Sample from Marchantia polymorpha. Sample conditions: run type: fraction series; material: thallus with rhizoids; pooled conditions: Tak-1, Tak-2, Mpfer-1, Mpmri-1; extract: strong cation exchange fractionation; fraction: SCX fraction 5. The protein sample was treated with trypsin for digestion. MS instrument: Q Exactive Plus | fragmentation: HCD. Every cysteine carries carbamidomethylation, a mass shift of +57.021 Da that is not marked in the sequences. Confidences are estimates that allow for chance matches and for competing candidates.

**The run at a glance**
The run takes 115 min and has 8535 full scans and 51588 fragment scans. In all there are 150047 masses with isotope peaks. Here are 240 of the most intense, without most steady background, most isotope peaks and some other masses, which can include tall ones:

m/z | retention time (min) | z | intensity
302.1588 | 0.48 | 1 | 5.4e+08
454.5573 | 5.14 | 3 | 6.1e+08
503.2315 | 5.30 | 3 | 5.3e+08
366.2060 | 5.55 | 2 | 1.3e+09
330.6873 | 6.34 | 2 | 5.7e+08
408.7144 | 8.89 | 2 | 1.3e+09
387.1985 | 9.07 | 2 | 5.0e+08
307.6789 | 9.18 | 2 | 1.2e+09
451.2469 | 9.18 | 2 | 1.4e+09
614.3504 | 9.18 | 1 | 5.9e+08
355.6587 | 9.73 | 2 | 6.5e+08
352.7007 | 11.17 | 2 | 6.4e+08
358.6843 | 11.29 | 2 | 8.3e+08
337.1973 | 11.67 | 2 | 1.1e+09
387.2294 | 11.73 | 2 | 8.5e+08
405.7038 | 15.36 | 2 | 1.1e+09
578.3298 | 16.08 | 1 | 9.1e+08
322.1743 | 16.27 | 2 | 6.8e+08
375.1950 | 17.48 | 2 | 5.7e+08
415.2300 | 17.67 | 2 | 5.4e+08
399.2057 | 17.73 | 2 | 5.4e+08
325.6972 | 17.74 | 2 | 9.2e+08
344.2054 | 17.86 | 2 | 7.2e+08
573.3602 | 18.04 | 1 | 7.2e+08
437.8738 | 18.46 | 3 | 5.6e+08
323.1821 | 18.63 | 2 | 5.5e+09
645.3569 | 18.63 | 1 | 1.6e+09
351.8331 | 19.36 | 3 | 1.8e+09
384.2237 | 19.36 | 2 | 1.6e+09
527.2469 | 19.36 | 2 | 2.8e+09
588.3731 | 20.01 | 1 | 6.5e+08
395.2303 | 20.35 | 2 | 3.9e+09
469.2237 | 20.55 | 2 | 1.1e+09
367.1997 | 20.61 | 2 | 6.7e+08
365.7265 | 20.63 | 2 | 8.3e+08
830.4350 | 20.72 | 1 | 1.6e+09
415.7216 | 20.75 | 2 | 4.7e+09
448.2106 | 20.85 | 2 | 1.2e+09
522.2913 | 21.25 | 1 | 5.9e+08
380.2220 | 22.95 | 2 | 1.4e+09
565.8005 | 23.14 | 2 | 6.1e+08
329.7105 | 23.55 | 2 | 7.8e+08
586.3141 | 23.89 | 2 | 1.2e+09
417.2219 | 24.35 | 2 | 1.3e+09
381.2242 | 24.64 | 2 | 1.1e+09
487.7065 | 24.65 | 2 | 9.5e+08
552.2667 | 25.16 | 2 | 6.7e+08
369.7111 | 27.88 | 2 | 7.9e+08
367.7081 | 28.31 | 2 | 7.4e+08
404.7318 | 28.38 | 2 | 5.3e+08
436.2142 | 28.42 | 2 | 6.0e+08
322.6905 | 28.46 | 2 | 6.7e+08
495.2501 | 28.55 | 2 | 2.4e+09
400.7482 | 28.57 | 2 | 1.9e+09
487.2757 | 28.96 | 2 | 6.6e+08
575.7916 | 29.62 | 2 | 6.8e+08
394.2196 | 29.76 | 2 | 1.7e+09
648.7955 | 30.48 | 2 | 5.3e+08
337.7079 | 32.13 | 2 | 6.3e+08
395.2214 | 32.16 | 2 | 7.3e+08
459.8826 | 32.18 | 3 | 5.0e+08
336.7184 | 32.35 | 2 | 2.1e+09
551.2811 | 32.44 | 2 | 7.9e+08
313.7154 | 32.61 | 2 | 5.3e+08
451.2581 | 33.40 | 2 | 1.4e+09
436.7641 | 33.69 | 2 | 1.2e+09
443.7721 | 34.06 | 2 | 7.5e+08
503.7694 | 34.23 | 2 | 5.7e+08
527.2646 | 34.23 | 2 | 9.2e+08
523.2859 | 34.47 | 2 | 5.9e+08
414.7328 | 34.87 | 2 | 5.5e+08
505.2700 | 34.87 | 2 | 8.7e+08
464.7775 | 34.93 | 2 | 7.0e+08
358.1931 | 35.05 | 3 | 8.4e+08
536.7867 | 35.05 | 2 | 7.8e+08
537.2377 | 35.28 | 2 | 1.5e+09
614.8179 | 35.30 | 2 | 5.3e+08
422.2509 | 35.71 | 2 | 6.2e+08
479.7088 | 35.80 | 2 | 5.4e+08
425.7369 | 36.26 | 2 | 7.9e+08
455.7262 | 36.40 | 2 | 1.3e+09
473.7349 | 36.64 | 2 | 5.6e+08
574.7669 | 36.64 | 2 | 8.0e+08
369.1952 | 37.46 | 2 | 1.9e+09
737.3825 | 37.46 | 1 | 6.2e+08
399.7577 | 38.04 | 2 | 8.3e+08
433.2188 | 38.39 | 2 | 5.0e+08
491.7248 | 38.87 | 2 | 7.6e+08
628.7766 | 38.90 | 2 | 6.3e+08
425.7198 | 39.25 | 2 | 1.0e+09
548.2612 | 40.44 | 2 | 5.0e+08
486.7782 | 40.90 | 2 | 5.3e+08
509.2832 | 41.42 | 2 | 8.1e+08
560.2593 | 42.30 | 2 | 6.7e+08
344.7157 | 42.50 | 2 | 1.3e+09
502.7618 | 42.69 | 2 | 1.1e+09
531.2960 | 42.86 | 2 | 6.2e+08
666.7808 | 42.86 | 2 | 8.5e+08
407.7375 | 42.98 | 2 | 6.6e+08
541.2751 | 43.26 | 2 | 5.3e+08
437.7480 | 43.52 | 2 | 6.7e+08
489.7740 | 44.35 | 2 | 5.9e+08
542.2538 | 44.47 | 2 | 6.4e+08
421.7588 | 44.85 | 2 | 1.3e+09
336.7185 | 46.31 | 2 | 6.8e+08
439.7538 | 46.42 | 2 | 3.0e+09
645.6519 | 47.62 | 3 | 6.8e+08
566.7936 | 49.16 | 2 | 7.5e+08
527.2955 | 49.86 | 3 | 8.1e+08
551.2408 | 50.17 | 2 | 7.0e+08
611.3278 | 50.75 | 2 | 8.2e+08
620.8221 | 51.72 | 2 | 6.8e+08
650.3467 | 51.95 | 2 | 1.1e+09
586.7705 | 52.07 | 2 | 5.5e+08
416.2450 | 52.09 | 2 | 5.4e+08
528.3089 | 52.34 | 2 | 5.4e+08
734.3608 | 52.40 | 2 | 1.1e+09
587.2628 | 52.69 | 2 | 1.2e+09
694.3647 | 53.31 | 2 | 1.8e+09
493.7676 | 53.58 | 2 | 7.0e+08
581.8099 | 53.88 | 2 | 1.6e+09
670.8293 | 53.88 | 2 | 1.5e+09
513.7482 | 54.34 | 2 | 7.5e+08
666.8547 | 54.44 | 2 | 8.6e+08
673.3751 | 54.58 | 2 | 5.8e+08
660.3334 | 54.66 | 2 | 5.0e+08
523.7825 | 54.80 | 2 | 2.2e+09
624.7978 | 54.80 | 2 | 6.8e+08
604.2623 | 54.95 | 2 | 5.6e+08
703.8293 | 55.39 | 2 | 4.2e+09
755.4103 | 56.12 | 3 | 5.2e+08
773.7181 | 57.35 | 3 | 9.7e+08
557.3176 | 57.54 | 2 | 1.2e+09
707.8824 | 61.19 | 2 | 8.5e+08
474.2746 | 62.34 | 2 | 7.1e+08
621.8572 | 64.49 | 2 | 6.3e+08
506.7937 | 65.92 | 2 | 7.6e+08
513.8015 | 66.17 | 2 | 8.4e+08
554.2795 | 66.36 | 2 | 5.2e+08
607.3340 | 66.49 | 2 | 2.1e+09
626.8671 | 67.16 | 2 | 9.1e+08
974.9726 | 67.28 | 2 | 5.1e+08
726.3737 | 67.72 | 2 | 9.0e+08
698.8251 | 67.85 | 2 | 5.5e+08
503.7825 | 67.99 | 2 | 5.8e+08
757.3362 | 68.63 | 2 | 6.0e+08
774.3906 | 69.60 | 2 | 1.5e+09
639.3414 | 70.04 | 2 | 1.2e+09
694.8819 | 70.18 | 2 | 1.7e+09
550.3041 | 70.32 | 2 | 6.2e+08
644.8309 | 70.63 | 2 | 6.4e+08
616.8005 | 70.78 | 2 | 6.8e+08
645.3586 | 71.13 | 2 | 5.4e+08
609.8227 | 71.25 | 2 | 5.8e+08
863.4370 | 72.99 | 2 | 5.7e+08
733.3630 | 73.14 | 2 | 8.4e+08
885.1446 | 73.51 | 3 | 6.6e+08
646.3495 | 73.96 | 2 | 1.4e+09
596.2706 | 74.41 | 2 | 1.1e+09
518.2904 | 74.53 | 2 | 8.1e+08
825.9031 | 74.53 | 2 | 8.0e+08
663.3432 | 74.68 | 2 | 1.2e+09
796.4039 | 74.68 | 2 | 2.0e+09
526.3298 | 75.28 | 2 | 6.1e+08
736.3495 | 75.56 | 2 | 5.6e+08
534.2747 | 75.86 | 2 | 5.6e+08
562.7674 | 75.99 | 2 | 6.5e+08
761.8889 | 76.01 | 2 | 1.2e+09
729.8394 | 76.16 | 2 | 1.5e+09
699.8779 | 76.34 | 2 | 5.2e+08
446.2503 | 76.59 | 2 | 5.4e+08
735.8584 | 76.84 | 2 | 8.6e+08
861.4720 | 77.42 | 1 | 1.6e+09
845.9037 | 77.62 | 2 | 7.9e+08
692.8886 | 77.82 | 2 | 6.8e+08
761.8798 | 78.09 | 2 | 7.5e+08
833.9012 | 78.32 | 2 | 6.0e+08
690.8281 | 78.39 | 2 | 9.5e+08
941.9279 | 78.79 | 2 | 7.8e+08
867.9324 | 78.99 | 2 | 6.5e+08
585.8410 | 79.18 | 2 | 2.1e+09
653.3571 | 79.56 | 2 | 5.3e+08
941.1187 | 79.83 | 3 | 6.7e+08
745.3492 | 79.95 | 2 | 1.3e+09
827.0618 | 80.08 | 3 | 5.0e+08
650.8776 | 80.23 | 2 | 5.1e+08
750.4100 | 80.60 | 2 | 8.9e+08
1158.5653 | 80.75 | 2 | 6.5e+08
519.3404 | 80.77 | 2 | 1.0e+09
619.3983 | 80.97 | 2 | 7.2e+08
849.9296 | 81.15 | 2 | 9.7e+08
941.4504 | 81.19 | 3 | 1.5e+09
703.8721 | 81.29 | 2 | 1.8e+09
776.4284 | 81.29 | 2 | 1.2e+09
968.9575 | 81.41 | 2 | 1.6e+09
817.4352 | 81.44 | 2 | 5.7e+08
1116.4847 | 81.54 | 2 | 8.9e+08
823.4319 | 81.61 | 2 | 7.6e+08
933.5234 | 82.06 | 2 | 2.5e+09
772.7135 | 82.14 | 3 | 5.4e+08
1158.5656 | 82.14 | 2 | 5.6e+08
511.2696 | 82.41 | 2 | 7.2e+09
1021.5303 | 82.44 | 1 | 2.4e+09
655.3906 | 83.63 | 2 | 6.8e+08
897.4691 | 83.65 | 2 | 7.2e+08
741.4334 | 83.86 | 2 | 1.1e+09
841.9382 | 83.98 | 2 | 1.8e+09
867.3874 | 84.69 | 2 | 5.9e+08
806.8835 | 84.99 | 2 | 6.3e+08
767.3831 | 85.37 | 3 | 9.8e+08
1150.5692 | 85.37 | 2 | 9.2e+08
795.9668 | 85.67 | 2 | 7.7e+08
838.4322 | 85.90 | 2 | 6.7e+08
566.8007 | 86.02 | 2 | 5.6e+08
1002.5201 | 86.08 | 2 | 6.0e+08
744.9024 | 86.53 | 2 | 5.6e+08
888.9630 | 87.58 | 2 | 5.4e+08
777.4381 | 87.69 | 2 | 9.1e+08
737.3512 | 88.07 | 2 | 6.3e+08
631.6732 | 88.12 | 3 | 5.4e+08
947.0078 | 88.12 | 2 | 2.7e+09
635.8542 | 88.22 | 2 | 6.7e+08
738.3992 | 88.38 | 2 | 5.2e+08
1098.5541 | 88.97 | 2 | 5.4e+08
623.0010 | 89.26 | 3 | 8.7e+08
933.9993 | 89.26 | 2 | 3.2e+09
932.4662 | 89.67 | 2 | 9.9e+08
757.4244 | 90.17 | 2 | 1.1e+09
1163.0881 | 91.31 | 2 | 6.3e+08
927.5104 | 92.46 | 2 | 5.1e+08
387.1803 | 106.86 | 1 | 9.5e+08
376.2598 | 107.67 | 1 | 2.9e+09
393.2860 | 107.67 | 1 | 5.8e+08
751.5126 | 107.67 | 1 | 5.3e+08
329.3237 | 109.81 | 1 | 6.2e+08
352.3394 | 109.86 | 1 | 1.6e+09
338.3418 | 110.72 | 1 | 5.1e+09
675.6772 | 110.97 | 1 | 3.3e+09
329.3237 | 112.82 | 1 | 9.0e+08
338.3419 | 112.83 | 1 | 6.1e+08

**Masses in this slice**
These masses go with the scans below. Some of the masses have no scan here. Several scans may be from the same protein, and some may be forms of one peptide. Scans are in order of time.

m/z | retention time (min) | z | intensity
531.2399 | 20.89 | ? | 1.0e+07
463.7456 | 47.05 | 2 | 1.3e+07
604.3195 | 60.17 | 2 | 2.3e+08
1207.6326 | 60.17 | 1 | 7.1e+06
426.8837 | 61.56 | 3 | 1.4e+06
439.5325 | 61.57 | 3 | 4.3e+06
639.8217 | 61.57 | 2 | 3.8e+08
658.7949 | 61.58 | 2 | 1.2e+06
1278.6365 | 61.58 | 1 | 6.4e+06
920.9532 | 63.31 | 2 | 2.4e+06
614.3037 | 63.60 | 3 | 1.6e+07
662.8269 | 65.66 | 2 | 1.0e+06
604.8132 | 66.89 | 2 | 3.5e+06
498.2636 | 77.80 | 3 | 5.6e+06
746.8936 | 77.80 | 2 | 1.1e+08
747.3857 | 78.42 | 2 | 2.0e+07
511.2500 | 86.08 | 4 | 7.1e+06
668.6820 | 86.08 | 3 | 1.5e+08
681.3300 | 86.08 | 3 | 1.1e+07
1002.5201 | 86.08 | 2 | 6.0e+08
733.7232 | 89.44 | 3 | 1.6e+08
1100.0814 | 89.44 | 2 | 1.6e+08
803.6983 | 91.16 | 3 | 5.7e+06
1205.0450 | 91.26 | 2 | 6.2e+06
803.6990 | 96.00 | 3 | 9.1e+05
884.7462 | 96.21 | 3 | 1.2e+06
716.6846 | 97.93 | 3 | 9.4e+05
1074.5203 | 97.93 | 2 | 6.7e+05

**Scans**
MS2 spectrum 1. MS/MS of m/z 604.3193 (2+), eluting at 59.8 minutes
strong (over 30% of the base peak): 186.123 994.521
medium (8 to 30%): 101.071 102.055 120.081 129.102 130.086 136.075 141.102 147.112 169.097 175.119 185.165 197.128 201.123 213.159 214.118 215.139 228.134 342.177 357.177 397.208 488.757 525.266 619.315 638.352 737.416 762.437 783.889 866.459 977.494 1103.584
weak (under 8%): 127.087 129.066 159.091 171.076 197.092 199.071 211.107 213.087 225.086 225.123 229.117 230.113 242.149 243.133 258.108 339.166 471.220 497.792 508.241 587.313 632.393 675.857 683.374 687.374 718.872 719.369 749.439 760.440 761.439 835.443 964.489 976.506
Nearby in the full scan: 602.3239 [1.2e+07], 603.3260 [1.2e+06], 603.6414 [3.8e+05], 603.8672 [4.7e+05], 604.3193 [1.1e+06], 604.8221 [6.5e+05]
Proposed peptide: NVQEVLQSYK
Assignment confidence: 0.99
Alternatives: none
Peak assignments: 101.071 -> imm(Q), 102.055 -> imm(E), 129.102 -> y1-H2O, 130.086 -> y1-NH3, 136.075 -> imm(Y), 147.112 -> y1, 185.165 -> int. VL-CO, 186.123 -> a2, 197.092 -> b2-NH3, 201.123 -> int. EV-CO, 211.107 -> int. EV-H2O, 213.159 -> int. VL, 214.118 -> b2, 228.134 -> int. VQ, 229.117 -> int. EV, 230.113 -> int. QE-CO, 242.149 -> int. LQ, 258.108 -> int. QE, 339.166 -> int. VQE-H2O, 342.177 -> b3, 357.177 -> int. VQE, 397.208 -> y3, 471.220 -> b4, 488.757 -> y8-H2O²⁺, 508.241 -> y4-NH3, 525.266 -> y4, 638.352 -> y5, 683.374 -> b6, 737.416 -> y6, 866.459 -> y7, 976.506 -> y8-H2O, 977.494 -> y8-NH3, 994.521 -> y8

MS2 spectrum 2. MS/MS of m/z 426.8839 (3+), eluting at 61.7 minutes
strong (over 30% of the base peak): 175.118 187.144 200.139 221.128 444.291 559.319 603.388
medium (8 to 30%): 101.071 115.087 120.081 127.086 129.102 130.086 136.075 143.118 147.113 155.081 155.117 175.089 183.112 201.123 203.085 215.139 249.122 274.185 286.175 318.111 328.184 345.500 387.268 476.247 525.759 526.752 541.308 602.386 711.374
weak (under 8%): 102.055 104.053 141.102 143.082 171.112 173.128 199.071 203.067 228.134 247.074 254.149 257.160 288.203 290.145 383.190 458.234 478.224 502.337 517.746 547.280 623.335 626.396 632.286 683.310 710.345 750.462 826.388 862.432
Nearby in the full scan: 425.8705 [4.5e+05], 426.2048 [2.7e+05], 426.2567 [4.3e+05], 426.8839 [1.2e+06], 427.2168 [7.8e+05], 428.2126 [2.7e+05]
Proposed peptide: TIAMDSTDGLVR
Assignment confidence: 0.99
Alternatives: none
Peak assignments: 104.053 -> imm(M), 175.118 -> y1, 187.144 -> a2, 215.139 -> b2, 257.160 -> y2-NH3, 274.185 -> y2, 286.175 -> b3, 318.111 -> int. AMD, 387.268 -> y3, 444.291 -> y4, 541.308 -> y5-H2O, 559.319 -> y5, 862.432 -> y8

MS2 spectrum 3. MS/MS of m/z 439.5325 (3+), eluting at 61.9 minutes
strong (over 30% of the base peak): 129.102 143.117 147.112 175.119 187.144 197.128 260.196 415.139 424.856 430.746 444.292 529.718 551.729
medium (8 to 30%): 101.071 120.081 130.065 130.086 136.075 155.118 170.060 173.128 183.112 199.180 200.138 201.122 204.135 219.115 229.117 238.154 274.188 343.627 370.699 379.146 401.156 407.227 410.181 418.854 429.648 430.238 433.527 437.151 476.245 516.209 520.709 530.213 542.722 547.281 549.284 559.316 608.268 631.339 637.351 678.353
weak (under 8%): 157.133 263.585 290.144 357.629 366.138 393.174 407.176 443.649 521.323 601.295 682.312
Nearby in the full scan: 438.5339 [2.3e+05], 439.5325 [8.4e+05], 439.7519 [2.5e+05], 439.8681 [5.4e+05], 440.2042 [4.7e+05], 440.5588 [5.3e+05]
Relative to scan 2, this peptide measures about 37.95 Da heavier. Shared peaks include that scan's y1, y2 and y4.
Proposed peptide: TIAMDSTDGLVR, carrying a calcium ion in place of two protons (+37.947 Da) at an undetermined site
Assignment confidence: 0.90
Alternatives: none
Peak assignments: 175.119 -> y1, 187.144 -> a2, 197.128 -> b2-H2O, 274.188 -> y2, 393.174 -> y7²⁺, 433.527 -> p-H2O³⁺, 444.292 -> y4, 516.209 -> y9²⁺, 542.722 -> y10-H2O²⁺, 551.729 -> y10²⁺, 608.268 -> y11²⁺

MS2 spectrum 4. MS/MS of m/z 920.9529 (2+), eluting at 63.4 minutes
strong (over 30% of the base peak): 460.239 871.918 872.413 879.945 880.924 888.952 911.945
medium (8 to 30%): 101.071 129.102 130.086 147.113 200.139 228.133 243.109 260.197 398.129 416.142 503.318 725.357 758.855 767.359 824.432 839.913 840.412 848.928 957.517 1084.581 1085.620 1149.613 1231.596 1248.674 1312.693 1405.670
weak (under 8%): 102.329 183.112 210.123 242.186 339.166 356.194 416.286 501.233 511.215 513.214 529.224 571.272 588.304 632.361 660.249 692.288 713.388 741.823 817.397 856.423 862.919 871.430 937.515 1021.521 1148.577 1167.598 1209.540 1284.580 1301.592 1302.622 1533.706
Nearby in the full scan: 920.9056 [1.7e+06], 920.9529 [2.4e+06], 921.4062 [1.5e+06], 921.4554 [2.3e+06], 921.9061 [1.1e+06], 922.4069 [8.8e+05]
Proposed peptide: EGNDLYKEM[Oxidation]IESGVIK
Assignment confidence: 0.99
Alternatives: none
Peak assignments: 129.102 -> y1-H2O, 130.086 -> y1-NH3, 147.113 -> y1, 242.186 -> y2-H2O, 260.197 -> y2, 398.129 -> b4-H2O, 416.142 -> b4, 416.286 -> y4, 501.233 -> a5, 503.318 -> y5, 511.215 -> b5-H2O, 529.224 -> b5, 632.361 -> y6, 692.288 -> b6, 713.388 -> y12²⁺, 741.823 -> b13²⁺, 824.432 -> y15-CH4SO²⁺, 856.423 -> y15²⁺, 888.952 -> p-CH4SO²⁺, 911.945 -> p-H2O²⁺, 957.517 -> y9-CH4SO, 1021.521 -> y9, 1085.620 -> y10-CH4SO, 1149.613 -> y10, 1209.540 -> b10, 1248.674 -> y11-CH4SO

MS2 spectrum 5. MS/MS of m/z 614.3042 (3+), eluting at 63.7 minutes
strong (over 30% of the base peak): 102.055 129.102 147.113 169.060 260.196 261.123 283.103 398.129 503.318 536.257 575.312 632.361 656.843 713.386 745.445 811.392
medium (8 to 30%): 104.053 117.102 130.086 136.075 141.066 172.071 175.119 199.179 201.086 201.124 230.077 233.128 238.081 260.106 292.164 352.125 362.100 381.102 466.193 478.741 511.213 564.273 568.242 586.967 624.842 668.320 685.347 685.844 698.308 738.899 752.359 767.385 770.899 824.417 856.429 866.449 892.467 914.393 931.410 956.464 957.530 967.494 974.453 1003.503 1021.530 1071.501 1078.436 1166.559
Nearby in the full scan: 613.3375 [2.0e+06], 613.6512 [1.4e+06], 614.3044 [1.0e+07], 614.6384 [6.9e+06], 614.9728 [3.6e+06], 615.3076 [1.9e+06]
The same neutral mass as scan 4, in a different charge state and at about the same time. The peaks in common include scan 4's y1, y2, y5, y6, y9, y12²⁺ and y15²⁺.
Proposed peptide: EGNDLYKEM[Oxidation]IESGVIK
Assignment confidence: 0.99
Alternatives: none
Peak assignments: 102.055 -> a1, 104.053 -> imm(M), 129.102 -> y1-H2O, 130.086 -> y1-NH3, 136.075 -> imm(Y), 147.113 -> y1, 169.060 -> b2-H2O, 172.071 -> int. GN, 230.077 -> int. ND, 260.196 -> y2, 283.103 -> b3-H2O, 292.164 -> int. YK, 398.129 -> b4-H2O, 503.318 -> y5, 511.213 -> b5-H2O, 568.242 -> int. YKEM[Oxidation], 575.312 -> y10²⁺, 624.842 -> y11-CH4SO²⁺, 632.361 -> y6, 656.843 -> y11²⁺, 713.386 -> y12²⁺, 738.899 -> y13-CH4SO²⁺, 745.445 -> y7, 770.899 -> y13²⁺, 856.429 -> y15²⁺, 931.410 -> b8-H2O, 957.530 -> y9-CH4SO, 1003.503 -> y9-H2O, 1021.530 -> y9
Another precursor seems to contribute: GVPYISTYDGR, 2+, precursor 614.30. Ions: 175.119 -> y1, 698.308 -> y6, 811.392 -> y7, 974.453 -> y8, 1071.501 -> y9

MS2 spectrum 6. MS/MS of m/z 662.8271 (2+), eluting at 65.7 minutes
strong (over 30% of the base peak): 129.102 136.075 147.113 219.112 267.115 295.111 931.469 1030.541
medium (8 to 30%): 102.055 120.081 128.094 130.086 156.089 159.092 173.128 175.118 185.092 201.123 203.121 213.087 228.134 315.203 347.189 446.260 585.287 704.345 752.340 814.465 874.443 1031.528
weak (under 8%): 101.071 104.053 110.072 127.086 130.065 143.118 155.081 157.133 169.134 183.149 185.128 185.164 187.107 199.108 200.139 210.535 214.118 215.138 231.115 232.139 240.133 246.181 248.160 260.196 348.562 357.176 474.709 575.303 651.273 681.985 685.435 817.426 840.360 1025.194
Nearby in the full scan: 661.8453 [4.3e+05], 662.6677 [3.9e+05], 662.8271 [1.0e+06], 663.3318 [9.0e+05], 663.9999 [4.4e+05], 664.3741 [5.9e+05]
Proposed peptide: YMVGGIEEVAEK
Assignment confidence: 0.99
Alternatives: none
Peak assignments: 102.055 -> imm(E), 104.053 -> imm(M), 129.102 -> y1-H2O, 130.086 -> y1-NH3, 136.075 -> imm(Y), 147.113 -> y1, 203.121 -> int. MV-CO, 214.118 -> int. VGG, 228.134 -> int. GGI, 231.115 -> int. MV, 267.115 -> a2, 295.111 -> b2, 347.189 -> y3, 357.176 -> int. GGIE, 446.260 -> y4, 575.303 -> y5, 704.345 -> y6, 817.426 -> y7, 874.443 -> y8, 931.469 -> y9, 1030.541 -> y10

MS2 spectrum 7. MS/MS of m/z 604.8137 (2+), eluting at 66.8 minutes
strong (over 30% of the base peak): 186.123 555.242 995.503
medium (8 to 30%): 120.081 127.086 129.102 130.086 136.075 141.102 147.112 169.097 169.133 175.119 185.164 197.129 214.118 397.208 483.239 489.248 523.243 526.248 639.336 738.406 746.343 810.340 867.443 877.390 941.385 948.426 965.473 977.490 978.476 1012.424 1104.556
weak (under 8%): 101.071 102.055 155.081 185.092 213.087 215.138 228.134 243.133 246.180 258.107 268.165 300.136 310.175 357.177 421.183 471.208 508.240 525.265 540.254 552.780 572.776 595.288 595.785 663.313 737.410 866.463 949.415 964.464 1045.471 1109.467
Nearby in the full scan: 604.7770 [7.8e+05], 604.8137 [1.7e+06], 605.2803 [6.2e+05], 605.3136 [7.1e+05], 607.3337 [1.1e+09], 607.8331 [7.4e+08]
Compared with scan 1, this peptide measures about 0.99 Da heavier. The peaks in common include that scan's b2, y1 and y3. Moved by the same mass: that scan's y4 to 526.248, y5 to 639.336, y6 to 738.406, y7 to 867.443, y8 to 995.503.
Proposed peptide: NVQEVLQ[Deamidated]SYK
Assignment confidence: 0.95
Alternatives: none
Peak assignments: 101.071 -> imm(Q), 102.055 -> imm(E), 129.102 -> y1-H2O, 130.086 -> y1-NH3, 136.075 -> imm(Y), 147.112 -> y1, 186.123 -> a2, 214.118 -> b2, 215.138 -> int. LQ[Deamidated]-CO, 228.134 -> int. VQ, 243.133 -> int. LQ[Deamidated], 258.107 -> int. QE, 310.175 -> y2, 357.177 -> int. VQE, 397.208 -> y3, 489.248 -> y8-H2O²⁺, 508.240 -> y4-H2O, 526.248 -> y4, 639.336 -> y5, 738.406 -> y6, 867.443 -> y7, 977.490 -> y8-H2O, 978.476 -> y8-NH3, 995.503 -> y8, 1045.471 -> b9-NH3

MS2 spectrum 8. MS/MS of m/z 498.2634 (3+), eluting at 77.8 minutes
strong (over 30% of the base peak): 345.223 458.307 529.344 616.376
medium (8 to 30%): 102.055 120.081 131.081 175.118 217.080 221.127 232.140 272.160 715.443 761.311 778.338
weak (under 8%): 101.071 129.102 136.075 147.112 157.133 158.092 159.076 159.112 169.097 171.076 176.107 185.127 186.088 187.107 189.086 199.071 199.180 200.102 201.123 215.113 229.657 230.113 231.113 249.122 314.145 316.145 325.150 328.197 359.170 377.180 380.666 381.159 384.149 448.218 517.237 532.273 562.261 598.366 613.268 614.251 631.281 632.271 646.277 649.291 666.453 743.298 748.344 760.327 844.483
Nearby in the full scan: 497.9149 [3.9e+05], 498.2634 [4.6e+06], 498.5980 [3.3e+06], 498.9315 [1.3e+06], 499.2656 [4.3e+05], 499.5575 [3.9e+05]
Proposed peptide: FTQANSEVSALLGR
Assignment confidence: 0.99
Alternatives: none
Peak assignments: 101.071 -> imm(Q), 102.055 -> imm(E), 120.081 -> imm(F), 131.081 -> int. SA-CO, 157.133 -> int. AL-CO, 158.092 -> y1-NH3, 159.076 -> int. SA, 159.112 -> int. VS-CO, 169.097 -> int. VS-H2O, 175.118 -> y1, 185.127 -> int. AL, 186.088 -> int. AN, 187.107 -> int. VS, 189.086 -> int. SE-CO, 199.071 -> int. SE-H2O, 200.102 -> int. QA, 215.113 -> y2-NH3, 217.080 -> int. SE, 221.127 -> a2, 229.657 -> y4²⁺, 230.113 -> int. TQ, 231.113 -> b2-H2O, 232.140 -> y2, 249.122 -> b2, 272.160 -> int. SAL, 314.145 -> int. QAN, 328.197 -> y3-NH3, 345.223 -> y3, 359.170 -> b3-H2O, 377.180 -> b3, 448.218 -> b4, 458.307 -> y4, 529.344 -> y5, 562.261 -> b5, 598.366 -> y6-H2O, 616.376 -> y6, 631.281 -> b6-H2O, 632.271 -> b6-NH3, 649.291 -> b6, 715.443 -> y7, 760.327 -> b7-H2O, 761.311 -> b7-NH3, 778.338 -> b7, 844.483 -> y8

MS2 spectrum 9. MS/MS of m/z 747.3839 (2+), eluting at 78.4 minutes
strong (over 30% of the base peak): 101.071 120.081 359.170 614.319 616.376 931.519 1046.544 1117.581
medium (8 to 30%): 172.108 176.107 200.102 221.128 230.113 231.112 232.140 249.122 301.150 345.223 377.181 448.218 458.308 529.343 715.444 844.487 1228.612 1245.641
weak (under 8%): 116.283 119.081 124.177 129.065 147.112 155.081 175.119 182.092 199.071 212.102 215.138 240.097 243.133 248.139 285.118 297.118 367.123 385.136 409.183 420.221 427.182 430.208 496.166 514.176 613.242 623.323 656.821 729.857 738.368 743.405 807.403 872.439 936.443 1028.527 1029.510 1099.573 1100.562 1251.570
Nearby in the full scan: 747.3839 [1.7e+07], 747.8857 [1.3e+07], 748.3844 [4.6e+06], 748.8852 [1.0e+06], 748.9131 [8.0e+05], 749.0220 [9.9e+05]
Relative to scan 8, the neutral mass is about 0.98 Da heavier. The peaks in common include scan 8's y1, y2, y3, y4, y5, y6, y7 and y8.
Proposed peptide: FTQAN[Deamidated]SEVSALLGR
Assignment confidence: 0.99
Alternatives: none
Peak assignments: 101.071 -> imm(Q), 120.081 -> imm(F), 172.108 -> int. QA-CO, 175.119 -> y1, 200.102 -> int. QA, 212.102 -> int. TQ-H2O, 221.128 -> a2, 230.113 -> int. TQ, 231.112 -> b2-H2O, 232.140 -> y2, 249.122 -> b2, 301.150 -> int. TQA, 345.223 -> y3, 359.170 -> b3-H2O, 377.181 -> b3, 420.221 -> a4, 430.208 -> b4-H2O, 448.218 -> b4, 458.308 -> y4, 529.343 -> y5, 614.319 -> y12-H2O²⁺, 616.376 -> y6, 623.323 -> y12²⁺, 715.444 -> y7, 844.487 -> y8, 931.519 -> y9, 1028.527 -> y10-H2O, 1029.510 -> y10-NH3, 1046.544 -> y10, 1099.573 -> y11-H2O, 1100.562 -> y11-NH3, 1117.581 -> y11, 1228.612 -> y12-NH3, 1245.641 -> y12

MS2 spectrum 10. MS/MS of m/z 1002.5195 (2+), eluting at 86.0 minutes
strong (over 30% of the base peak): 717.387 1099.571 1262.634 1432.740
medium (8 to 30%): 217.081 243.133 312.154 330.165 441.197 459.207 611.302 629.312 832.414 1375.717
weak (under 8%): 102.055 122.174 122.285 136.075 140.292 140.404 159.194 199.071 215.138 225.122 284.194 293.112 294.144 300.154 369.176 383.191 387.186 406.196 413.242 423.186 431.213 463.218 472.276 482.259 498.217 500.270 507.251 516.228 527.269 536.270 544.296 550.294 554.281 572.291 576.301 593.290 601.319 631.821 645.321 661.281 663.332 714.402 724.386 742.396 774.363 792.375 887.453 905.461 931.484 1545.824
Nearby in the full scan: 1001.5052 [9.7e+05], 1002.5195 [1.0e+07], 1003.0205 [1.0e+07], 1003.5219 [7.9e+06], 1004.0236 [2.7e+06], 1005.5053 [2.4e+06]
Proposed peptide: EISEIGIYPAVDPLGSTSR
Assignment confidence: 0.99
Alternatives: none
Peak assignments: 102.055 -> a1, 136.075 -> imm(Y), 199.071 -> int. SE-H2O, 215.138 -> a2, 217.081 -> int. SE, 225.122 -> b2-H2O, 243.133 -> b2, 284.194 -> int. IGI, 300.154 -> int. EIG, 312.154 -> b3-H2O, 330.165 -> b3, 383.191 -> int. PAVD, 387.186 -> int. SEIG, 431.213 -> a4, 441.197 -> b4-H2O, 459.207 -> b4, 507.251 -> y5, 544.296 -> a5, 550.294 -> y11²⁺, 554.281 -> b5-H2O, 572.291 -> b5, 601.319 -> a6, 611.302 -> b6-H2O, 629.312 -> b6, 631.821 -> y12²⁺, 714.402 -> a7, 717.387 -> y7, 724.386 -> b7-H2O, 742.396 -> b7, 832.414 -> y8, 887.453 -> b8-H2O, 905.461 -> b8, 931.484 -> y9, 1099.571 -> y11, 1262.634 -> y12, 1375.717 -> y13, 1432.740 -> y14, 1545.824 -> y15

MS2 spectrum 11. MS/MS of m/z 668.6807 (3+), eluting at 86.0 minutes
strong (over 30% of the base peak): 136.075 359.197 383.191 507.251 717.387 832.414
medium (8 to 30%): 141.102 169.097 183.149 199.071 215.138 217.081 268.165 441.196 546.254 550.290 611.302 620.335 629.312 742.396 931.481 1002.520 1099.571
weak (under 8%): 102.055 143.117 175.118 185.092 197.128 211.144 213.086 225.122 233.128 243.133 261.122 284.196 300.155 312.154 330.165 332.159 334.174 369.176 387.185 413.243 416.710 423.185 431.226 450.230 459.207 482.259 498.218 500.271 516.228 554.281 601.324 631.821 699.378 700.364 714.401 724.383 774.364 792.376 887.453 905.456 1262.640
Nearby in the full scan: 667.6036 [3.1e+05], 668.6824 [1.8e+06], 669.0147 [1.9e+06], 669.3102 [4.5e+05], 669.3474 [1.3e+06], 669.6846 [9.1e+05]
Same neutral mass as scan 10, at another charge and at about the same time. Recurring here: scan 10's y5, y7, y8, y9, y11, y11²⁺, y12 and y12²⁺.
Proposed peptide: EISEIGIYPAVDPLGSTSR
Assignment confidence: 0.99
Alternatives: none
Peak assignments: 102.055 -> a1, 136.075 -> imm(Y), 141.102 -> int. PA-CO, 169.097 -> int. PA, 175.118 -> y1, 183.149 -> int. PL-CO, 185.092 -> int. DP-CO, 199.071 -> int. SE-H2O, 211.144 -> int. PL, 213.086 -> int. DP, 215.138 -> a2, 217.081 -> int. SE, 225.122 -> b2-H2O, 233.128 -> int. YP-CO, 243.133 -> b2, 261.122 -> int. YP, 268.165 -> int. PAV, 284.196 -> int. IGI, 300.155 -> int. EIG, 312.154 -> b3-H2O, 330.165 -> b3, 332.159 -> int. YPA, 334.174 -> int. GIY, 359.197 -> y7²⁺, 383.191 -> int. PAVD, 387.185 -> int. SEIG, 416.710 -> y8²⁺, 431.226 -> int. GIYP, 441.196 -> b4-H2O, 450.230 -> y4, 459.207 -> b4, 507.251 -> y5, 550.290 -> y11²⁺, 554.281 -> b5-H2O, 611.302 -> b6-H2O, 620.335 -> y6, 629.312 -> b6, 631.821 -> y12²⁺, 699.378 -> y7-H2O, 700.364 -> y7-NH3, 714.401 -> a7, 717.387 -> y7, 724.383 -> b7-H2O, 742.396 -> b7, 832.414 -> y8, 887.453 -> b8-H2O, 905.456 -> b8, 931.481 -> y9, 1002.520 -> b9, 1099.571 -> y11, 1262.640 -> y12

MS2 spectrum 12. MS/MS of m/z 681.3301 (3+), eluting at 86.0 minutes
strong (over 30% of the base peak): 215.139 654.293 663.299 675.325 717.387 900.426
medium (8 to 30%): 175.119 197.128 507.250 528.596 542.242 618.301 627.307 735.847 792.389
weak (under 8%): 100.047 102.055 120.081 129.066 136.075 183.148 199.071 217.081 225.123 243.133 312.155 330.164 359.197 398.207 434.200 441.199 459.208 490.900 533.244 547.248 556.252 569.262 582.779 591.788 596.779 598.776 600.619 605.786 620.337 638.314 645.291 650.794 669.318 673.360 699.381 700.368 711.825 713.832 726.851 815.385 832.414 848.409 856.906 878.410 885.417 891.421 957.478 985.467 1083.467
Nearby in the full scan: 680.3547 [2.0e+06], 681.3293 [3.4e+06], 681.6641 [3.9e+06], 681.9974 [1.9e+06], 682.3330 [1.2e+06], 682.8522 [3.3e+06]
Against scan 10, this peptide measures about 37.94 Da heavier. Shared peaks include that scan's b2, b3, b4, y5 and y7. Moved by the same mass, divided by the ion's charge: scan 10's y11²⁺ to 569.262, y12²⁺ to 650.794.
Proposed peptide: EISEIGIYPAVDPLGSTSR and a calcium ion in place of two protons (+37.947 Da), position not fixed by the fragments
Assignment confidence: 0.90
Alternatives: none
Peak assignments: 102.055 -> a1, 136.075 -> imm(Y), 175.119 -> y1, 199.071 -> int. SE-H2O, 215.139 -> a2, 217.081 -> int. SE, 225.123 -> b2-H2O, 243.133 -> b2, 312.155 -> b3-H2O, 330.164 -> b3, 359.197 -> y7²⁺, 441.199 -> b4-H2O, 459.208 -> b4, 507.250 -> y5, 569.262 -> y11²⁺, 600.619 -> y17³⁺, 620.337 -> y6, 638.314 -> y18³⁺, 650.794 -> y12²⁺, 675.325 -> p-H2O³⁺, 699.381 -> y7-H2O, 717.387 -> y7, 735.847 -> y14²⁺, 792.389 -> y15²⁺, 856.906 -> y16²⁺, 891.421 -> y17-H2O²⁺, 900.426 -> y17²⁺

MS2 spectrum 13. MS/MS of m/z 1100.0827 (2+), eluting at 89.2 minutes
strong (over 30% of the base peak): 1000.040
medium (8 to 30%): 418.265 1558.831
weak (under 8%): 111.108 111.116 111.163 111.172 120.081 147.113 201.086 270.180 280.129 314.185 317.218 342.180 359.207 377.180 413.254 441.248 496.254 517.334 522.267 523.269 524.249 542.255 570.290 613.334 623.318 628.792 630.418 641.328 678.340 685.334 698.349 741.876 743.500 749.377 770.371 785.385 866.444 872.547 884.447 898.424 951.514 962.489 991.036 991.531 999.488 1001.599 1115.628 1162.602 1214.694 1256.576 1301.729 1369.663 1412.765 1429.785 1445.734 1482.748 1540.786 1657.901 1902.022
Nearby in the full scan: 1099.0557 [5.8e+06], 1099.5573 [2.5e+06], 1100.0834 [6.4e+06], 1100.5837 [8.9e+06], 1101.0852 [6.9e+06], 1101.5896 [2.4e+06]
Proposed peptide: EAPPFVEQSVDQEILVTGIK
Assignment confidence: 0.99
Alternatives: none
Peak assignments: 120.081 -> imm(F), 147.113 -> y1, 201.086 -> b2, 280.129 -> b3-H2O, 317.218 -> y3, 342.180 -> int. PPF, 377.180 -> b4-H2O, 418.265 -> y4, 441.248 -> int. PPFV, 517.334 -> y5, 524.249 -> b5-H2O, 542.255 -> b5, 570.290 -> int. PPFVE, 613.334 -> a6, 623.318 -> b6-H2O, 630.418 -> y6, 641.328 -> b6, 698.349 -> int. PPFVEQ, 743.500 -> y7, 770.371 -> b7, 872.547 -> y8, 898.424 -> b8, 951.514 -> y17²⁺, 991.036 -> y18-H2O²⁺, 991.531 -> y18-NH3²⁺, 1000.040 -> y18²⁺, 1115.628 -> y10, 1214.694 -> y11, 1301.729 -> y12, 1412.765 -> y13-NH3, 1429.785 -> y13, 1558.831 -> y14, 1657.901 -> y15, 1902.022 -> y17

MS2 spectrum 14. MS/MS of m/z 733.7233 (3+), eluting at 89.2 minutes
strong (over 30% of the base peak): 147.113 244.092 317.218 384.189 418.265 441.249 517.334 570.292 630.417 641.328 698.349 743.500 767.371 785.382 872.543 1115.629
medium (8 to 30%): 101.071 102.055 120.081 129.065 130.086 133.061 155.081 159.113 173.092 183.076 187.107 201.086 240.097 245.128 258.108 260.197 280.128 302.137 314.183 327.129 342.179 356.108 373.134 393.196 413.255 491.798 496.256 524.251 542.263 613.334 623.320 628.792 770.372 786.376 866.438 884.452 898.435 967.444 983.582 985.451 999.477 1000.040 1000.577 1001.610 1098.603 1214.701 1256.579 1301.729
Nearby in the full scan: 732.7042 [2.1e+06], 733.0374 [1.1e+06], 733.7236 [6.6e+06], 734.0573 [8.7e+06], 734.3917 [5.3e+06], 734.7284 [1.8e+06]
The same neutral mass as scan 13, in a different charge state and at about the same time. The peaks in common include scan 13's y5, y6, y7, y8, y10, y11, y12 and y18²⁺.
Proposed peptide: EAPPFVEQSVDQEILVTGIK
Assignment confidence: 0.99
Alternatives: none
Peak assignments: 101.071 -> imm(Q), 102.055 -> a1, 120.081 -> imm(F), 130.086 -> y1-NH3, 147.113 -> y1, 159.113 -> y3²⁺, 173.092 -> a2, 183.076 -> b2-H2O, 187.107 -> int. SV, 201.086 -> b2, 240.097 -> int. EQ-H2O, 244.092 -> int. DQ, 245.128 -> int. PF, 258.108 -> int. EQ, 260.197 -> y2, 280.128 -> b3-H2O, 302.137 -> int. SVD, 317.218 -> y3, 342.179 -> int. PPF, 373.134 -> int. DQE, 418.265 -> y4, 441.249 -> int. PPFV, 491.798 -> y9-H2O²⁺, 517.334 -> y5, 524.251 -> b5-H2O, 542.263 -> b5, 570.292 -> int. PPFVE, 613.334 -> a6, 623.320 -> b6-H2O, 630.417 -> y6, 641.328 -> b6, 698.349 -> int. PPFVEQ, 743.500 -> y7, 770.372 -> b7, 872.543 -> y8, 898.435 -> b8, 967.444 -> b9-H2O, 983.582 -> y9-NH3, 1000.040 -> y18²⁺, 1098.603 -> y10-NH3, 1115.629 -> y10, 1214.701 -> y11, 1301.729 -> y12

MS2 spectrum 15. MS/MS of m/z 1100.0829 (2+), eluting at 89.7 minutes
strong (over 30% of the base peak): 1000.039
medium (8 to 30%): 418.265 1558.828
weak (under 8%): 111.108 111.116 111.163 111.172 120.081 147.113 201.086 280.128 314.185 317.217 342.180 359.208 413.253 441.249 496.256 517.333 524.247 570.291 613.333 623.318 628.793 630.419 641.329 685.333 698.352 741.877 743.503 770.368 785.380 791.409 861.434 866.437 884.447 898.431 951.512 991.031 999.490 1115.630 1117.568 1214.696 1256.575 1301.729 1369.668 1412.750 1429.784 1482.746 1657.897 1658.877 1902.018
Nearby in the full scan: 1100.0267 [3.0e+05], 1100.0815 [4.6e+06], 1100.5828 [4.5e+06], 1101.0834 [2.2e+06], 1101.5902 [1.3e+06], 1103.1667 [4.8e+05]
The same precursor as scan 13. Recurring here: that scan's y11, y12, y13, y14, y15, y17, y17²⁺ and y18²⁺.
Proposed peptide: EAPPFVEQSVDQEILVTGIK
Assignment confidence: 0.99
Alternatives: none
Peak assignments: 120.081 -> imm(F), 147.113 -> y1, 201.086 -> b2, 280.128 -> b3-H2O, 317.217 -> y3, 342.180 -> int. PPF, 418.265 -> y4, 441.249 -> int. PPFV, 517.333 -> y5, 524.247 -> b5-H2O, 570.291 -> int. PPFVE, 613.333 -> a6, 623.318 -> b6-H2O, 630.419 -> y6, 641.329 -> b6, 698.352 -> int. PPFVEQ, 743.503 -> y7, 770.368 -> b7, 898.431 -> b8, 951.512 -> y17²⁺, 991.031 -> y18-H2O²⁺, 1000.039 -> y18²⁺, 1115.630 -> y10, 1214.696 -> y11, 1301.729 -> y12, 1412.750 -> y13-NH3, 1429.784 -> y13, 1558.828 -> y14, 1657.897 -> y15, 1902.018 -> y17

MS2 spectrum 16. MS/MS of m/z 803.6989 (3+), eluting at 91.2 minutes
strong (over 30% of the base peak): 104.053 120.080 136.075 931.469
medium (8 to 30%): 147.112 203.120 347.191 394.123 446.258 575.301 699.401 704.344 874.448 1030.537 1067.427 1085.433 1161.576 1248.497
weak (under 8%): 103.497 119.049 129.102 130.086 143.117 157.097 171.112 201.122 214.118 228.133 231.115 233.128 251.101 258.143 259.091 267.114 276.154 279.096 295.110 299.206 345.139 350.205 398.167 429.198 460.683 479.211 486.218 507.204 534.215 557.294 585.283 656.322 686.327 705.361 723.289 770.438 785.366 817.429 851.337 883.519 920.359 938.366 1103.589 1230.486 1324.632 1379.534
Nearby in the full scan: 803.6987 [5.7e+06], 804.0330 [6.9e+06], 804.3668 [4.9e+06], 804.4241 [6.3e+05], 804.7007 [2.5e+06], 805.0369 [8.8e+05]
Relative to scan 6, this peptide measures about 1084.44 Da heavier. The peaks in common include scan 6's y3, y4, y5, y6, y7, y8, y9 and y10. Moved by the same mass: that scan's b2 to 1379.534 (b11 here).
Proposed peptide: YDDLSEQSFYMVGGIEEVAEK
Assignment confidence: 0.99
Alternatives: none
Peak assignments: 104.053 -> imm(M), 120.080 -> imm(F), 129.102 -> y1-H2O, 130.086 -> y1-NH3, 136.075 -> imm(Y), 143.117 -> int. GI-CO, 147.112 -> y1, 157.097 -> int. VG, 171.112 -> int. GI, 201.122 -> int. LS, 203.120 -> int. MV-CO, 214.118 -> int. VGG, 228.133 -> int. GGI, 231.115 -> int. MV, 251.101 -> a2, 258.143 -> y2-H2O, 259.091 -> int. EE, 267.114 -> int. YM-CO, 276.154 -> y2, 279.096 -> b2, 295.110 -> int. YM, 345.139 -> int. SEQ, 347.191 -> y3, 394.123 -> b3, 398.167 -> int. SFY, 429.198 -> int. GIEE, 446.258 -> y4, 479.211 -> a4, 507.204 -> b4, 557.294 -> y5-H2O, 575.301 -> y5, 686.327 -> y6-H2O, 704.344 -> y6, 817.429 -> y7, 851.337 -> b7, 874.448 -> y8, 920.359 -> b8-H2O, 931.469 -> y9, 938.366 -> b8, 1030.537 -> y10, 1067.427 -> b9-H2O, 1085.433 -> b9, 1161.576 -> y11, 1230.486 -> b10-H2O, 1248.497 -> b10, 1324.632 -> y12, 1379.534 -> b11

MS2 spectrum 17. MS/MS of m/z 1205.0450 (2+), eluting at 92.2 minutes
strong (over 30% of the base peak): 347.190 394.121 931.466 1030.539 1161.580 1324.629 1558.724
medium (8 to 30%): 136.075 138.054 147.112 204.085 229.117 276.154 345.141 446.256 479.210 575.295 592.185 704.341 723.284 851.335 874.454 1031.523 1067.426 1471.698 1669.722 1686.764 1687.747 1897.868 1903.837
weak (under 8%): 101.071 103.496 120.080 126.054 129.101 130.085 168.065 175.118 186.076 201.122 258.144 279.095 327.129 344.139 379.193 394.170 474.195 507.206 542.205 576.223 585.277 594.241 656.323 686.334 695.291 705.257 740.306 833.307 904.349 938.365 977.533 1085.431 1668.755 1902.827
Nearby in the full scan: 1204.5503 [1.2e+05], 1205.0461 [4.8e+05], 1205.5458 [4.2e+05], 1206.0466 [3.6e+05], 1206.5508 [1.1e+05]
The same neutral mass as scan 16, in a different charge state. Recurring here: that scan's y4, y5, y6, y8, y9, y10, y11 and y12.
Proposed peptide: YDDLSEQSFYMVGGIEEVAEK
Assignment confidence: 0.99
Alternatives: none
Peak assignments: 101.071 -> imm(Q), 120.080 -> imm(F), 129.101 -> y1-H2O, 130.085 -> y1-NH3, 136.075 -> imm(Y), 147.112 -> y1, 201.122 -> int. LS, 229.117 -> int. DL, 258.144 -> y2-H2O, 276.154 -> y2, 279.095 -> b2, 327.129 -> int. SEQ-H2O, 345.141 -> int. SEQ, 347.190 -> y3, 394.121 -> b3, 446.256 -> y4, 479.210 -> a4, 507.206 -> b4, 575.295 -> y5, 576.223 -> b5-H2O, 594.241 -> b5, 686.334 -> y6-H2O, 704.341 -> y6, 705.257 -> b6-H2O, 723.284 -> b6, 851.335 -> b7, 874.454 -> y8, 931.466 -> y9, 938.365 -> b8, 1030.539 -> y10, 1067.426 -> b9-H2O, 1085.431 -> b9, 1161.580 -> y11, 1324.629 -> y12, 1471.698 -> y13, 1558.724 -> y14

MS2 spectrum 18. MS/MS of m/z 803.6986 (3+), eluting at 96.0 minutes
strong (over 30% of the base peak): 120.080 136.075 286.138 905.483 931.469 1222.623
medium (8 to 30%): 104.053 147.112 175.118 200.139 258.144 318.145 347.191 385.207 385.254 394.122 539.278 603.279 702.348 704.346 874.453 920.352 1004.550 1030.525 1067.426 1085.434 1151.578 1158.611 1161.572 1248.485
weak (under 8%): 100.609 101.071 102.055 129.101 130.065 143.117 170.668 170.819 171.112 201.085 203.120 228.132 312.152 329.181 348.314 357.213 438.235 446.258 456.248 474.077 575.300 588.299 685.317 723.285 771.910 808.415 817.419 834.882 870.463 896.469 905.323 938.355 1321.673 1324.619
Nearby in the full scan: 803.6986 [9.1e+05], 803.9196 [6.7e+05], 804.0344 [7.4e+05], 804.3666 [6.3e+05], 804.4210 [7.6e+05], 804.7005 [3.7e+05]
The same precursor as scan 16, but 5 min later. The peaks in common include that scan's y5, y6, y7, y8, y9, y10, y11 and y12.
Proposed peptide: YDDLSEQSFYMVGGIEEVAEK
Assignment confidence: 0.99
Alternatives: none
Peak assignments: 101.071 -> imm(Q), 102.055 -> imm(E), 104.053 -> imm(M), 120.080 -> imm(F), 129.101 -> y1-H2O, 130.065 -> y2-NH3²⁺, 136.075 -> imm(Y), 143.117 -> int. GI-CO, 147.112 -> y1, 171.112 -> int. GI, 201.085 -> int. AE, 228.132 -> int. GGI, 258.144 -> y2-H2O, 329.181 -> y3-H2O, 347.191 -> y3, 394.122 -> b3, 446.258 -> y4, 575.300 -> y5, 704.346 -> y6, 723.285 -> b6, 817.419 -> y7, 834.882 -> y15-H2O²⁺, 874.453 -> y8, 920.352 -> b8-H2O, 931.469 -> y9, 938.355 -> b8, 1030.525 -> y10, 1067.426 -> b9-H2O, 1085.434 -> b9, 1161.572 -> y11, 1248.485 -> b10, 1324.619 -> y12

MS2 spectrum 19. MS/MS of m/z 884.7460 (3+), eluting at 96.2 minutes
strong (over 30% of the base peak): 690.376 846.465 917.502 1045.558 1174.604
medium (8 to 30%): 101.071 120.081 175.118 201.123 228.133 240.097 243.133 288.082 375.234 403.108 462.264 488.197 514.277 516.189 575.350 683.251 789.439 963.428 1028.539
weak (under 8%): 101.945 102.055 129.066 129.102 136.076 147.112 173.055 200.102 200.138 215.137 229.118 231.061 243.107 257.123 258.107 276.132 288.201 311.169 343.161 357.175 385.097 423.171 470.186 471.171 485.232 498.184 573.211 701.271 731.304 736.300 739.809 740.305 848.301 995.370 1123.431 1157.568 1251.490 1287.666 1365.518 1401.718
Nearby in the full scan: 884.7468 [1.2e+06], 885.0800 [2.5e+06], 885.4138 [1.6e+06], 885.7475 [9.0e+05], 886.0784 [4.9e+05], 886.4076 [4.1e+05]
Proposed peptide: GDDDLGQM[Oxidation]FQQNLEQAGVDLSSLR
Assignment confidence: 0.99
Alternatives: none
Peak assignments: 101.071 -> imm(Q), 102.055 -> imm(E), 120.081 -> imm(F), 129.066 -> int. AG, 173.055 -> b2, 175.118 -> y1, 200.102 -> int. QA, 200.138 -> int. NL-CO, 201.123 -> int. LS, 215.137 -> int. LE-CO, 228.133 -> int. NL, 229.118 -> int. DL, 231.061 -> int. DD, 240.097 -> int. EQ-H2O, 243.107 -> int. QN, 243.133 -> int. LE, 257.123 -> int. QQ, 258.107 -> int. EQ, 276.132 -> int. FQ, 288.082 -> b3, 288.201 -> y2, 343.161 -> int. AGVD, 357.175 -> int. NLE, 375.234 -> y3, 385.097 -> b4-H2O, 403.108 -> b4, 423.171 -> int. QM[Oxidation]F, 462.264 -> y4, 485.232 -> int. QNLE, 488.197 -> a5, 498.184 -> b5-H2O, 514.277 -> y10-H2O²⁺, 516.189 -> b5, 573.211 -> b6, 575.350 -> y5, 683.251 -> b7-H2O, 690.376 -> y6, 701.271 -> b7, 789.439 -> y7, 846.465 -> y8, 848.301 -> b8, 917.502 -> y9, 995.370 -> b9, 1028.539 -> y10-NH3, 1045.558 -> y10, 1123.431 -> b10, 1157.568 -> y11-NH3, 1174.604 -> y11, 1251.490 -> b11, 1365.518 -> b12, 1401.718 -> y13

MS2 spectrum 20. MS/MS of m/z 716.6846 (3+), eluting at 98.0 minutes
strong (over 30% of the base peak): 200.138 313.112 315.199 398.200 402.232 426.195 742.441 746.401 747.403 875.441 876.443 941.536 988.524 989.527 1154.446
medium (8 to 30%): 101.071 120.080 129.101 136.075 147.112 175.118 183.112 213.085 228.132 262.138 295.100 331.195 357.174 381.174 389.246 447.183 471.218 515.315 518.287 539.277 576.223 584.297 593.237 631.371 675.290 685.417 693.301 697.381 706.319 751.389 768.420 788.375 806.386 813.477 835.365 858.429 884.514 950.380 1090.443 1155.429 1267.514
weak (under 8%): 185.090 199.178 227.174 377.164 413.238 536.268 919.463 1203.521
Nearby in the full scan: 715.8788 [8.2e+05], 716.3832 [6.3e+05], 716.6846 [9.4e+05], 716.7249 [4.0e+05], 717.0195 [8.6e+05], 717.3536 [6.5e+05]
Proposed peptide: NLQDIIAILGM[Oxidation]DELSEDDK
Assignment confidence: 0.99
Alternatives: none
Peak assignments: 101.071 -> imm(Q), 129.101 -> y1-H2O, 147.112 -> y1, 200.138 -> a2, 228.132 -> b2, 262.138 -> y2, 377.164 -> y3, 471.218 -> b4, 584.297 -> b5, 593.237 -> y5, 697.381 -> b6, 706.319 -> y6, 751.389 -> b7-NH3, 768.420 -> b7, 835.365 -> y7, 950.380 -> y8, 1090.443 -> y10-CH4SO, 1154.446 -> y10, 1203.521 -> y11-CH4SO, 1267.514 -> y11
Another precursor seems to contribute: ETAYEVLLTSVGAAGGLISPAK, 3+, precursor 716.39. Ions: 315.199 -> y3, 402.232 -> y4, 515.315 -> y5, 685.417 -> y7, 693.301 -> b6, 742.441 -> y8, 806.386 -> b7, 813.477 -> y9, 884.514 -> y10, 919.463 -> b8, 941.536 -> y11

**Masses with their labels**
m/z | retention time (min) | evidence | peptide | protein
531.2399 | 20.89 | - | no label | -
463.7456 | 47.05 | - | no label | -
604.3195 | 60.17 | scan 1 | NVQEVLQSYK | ATP synthase subunit beta (A0A176WFE7)
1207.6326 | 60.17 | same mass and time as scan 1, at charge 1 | NVQEVLQSYK | ATP synthase subunit beta (A0A176WFE7)
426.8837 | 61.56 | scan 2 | TIAMDSTDGLVR | ATP synthase subunit beta (A0A176WFE7)
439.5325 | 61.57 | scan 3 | TIAMDSTDGLVR, carrying a calcium ion in place of two protons (+37.947 Da) at an undetermined site | ATP synthase subunit beta (A0A176WFE7)
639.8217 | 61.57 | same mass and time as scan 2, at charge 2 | TIAMDSTDGLVR | ATP synthase subunit beta (A0A176WFE7)
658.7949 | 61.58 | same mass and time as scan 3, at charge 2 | TIAMDSTDGLVR with a calcium ion in place of two protons (+37.947 Da); the site is not settled | ATP synthase subunit beta (A0A176WFE7)
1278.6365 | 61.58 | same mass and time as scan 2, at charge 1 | TIAMDSTDGLVR | ATP synthase subunit beta (A0A176WFE7)
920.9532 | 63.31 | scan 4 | EGNDLYKEM[Oxidation]IESGVIK | ATP synthase subunit beta (A0A176WFE7)
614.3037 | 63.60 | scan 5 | EGNDLYKEM[Oxidation]IESGVIK | ATP synthase subunit beta (A0A176WFE7)
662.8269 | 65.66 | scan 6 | YMVGGIEEVAEK | ATP synthase subunit beta (A0A176WFE7)
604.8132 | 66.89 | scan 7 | NVQEVLQ[Deamidated]SYK | ATP synthase subunit beta (A0A176WFE7)
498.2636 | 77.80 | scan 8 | FTQANSEVSALLGR | ATP synthase subunit beta (A0A176WFE7)
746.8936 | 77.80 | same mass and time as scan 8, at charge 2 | FTQANSEVSALLGR | ATP synthase subunit beta (A0A176WFE7)
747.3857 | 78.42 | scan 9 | FTQAN[Deamidated]SEVSALLGR | ATP synthase subunit beta (A0A176WFE7)
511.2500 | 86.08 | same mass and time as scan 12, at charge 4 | EISEIGIYPAVDPLGSTSR with a calcium ion in place of two protons (+37.947 Da) (unlocalised) | ATP synthase subunit beta (A0A176WFE7)
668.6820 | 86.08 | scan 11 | EISEIGIYPAVDPLGSTSR | ATP synthase subunit beta (A0A176WFE7)
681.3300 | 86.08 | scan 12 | EISEIGIYPAVDPLGSTSR, carrying a calcium ion in place of two protons (+37.947 Da) at an undetermined site | ATP synthase subunit beta (A0A176WFE7)
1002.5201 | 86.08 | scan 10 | EISEIGIYPAVDPLGSTSR | ATP synthase subunit beta (A0A176WFE7)
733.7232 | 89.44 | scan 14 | EAPPFVEQSVDQEILVTGIK | ATP synthase subunit beta (A0A176WFE7)
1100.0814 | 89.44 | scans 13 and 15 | EAPPFVEQSVDQEILVTGIK | ATP synthase subunit beta (A0A176WFE7)
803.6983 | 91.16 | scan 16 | YDDLSEQSFYMVGGIEEVAEK | ATP synthase subunit beta (A0A176WFE7)
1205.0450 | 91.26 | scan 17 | YDDLSEQSFYMVGGIEEVAEK | ATP synthase subunit beta (A0A176WFE7)
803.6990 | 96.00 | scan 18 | YDDLSEQSFYMVGGIEEVAEK | ATP synthase subunit beta (A0A176WFE7)
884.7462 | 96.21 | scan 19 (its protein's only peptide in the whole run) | GDDDLGQM[Oxidation]FQQNLEQAGVDLSSLR | Carbohydrate kinase PfkB domain-containing protein (A0A176W410) (rests on one peptide)
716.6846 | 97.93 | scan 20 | NLQDIIAILGM[Oxidation]DELSEDDK | ATP synthase subunit beta (A0A176WFE7)
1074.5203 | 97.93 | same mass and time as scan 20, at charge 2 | NLQDIIAILGM[Oxidation]DELSEDDK | ATP synthase subunit beta (A0A176WFE7)

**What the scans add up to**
- Scans 1, 2, 3, 4, 5, 6, 7, 8, 9, 10, 11, 12, 13, 14, 15, 16, 17, 18 and 20: 9 peptides of ATP synthase subunit beta (AXG93_1502s1050, A0A176WFE7). These scans cover residues 139-150, 198-217, 271-286, 342-355, 419-437, 454-482 and 530-550 of its 562 residues.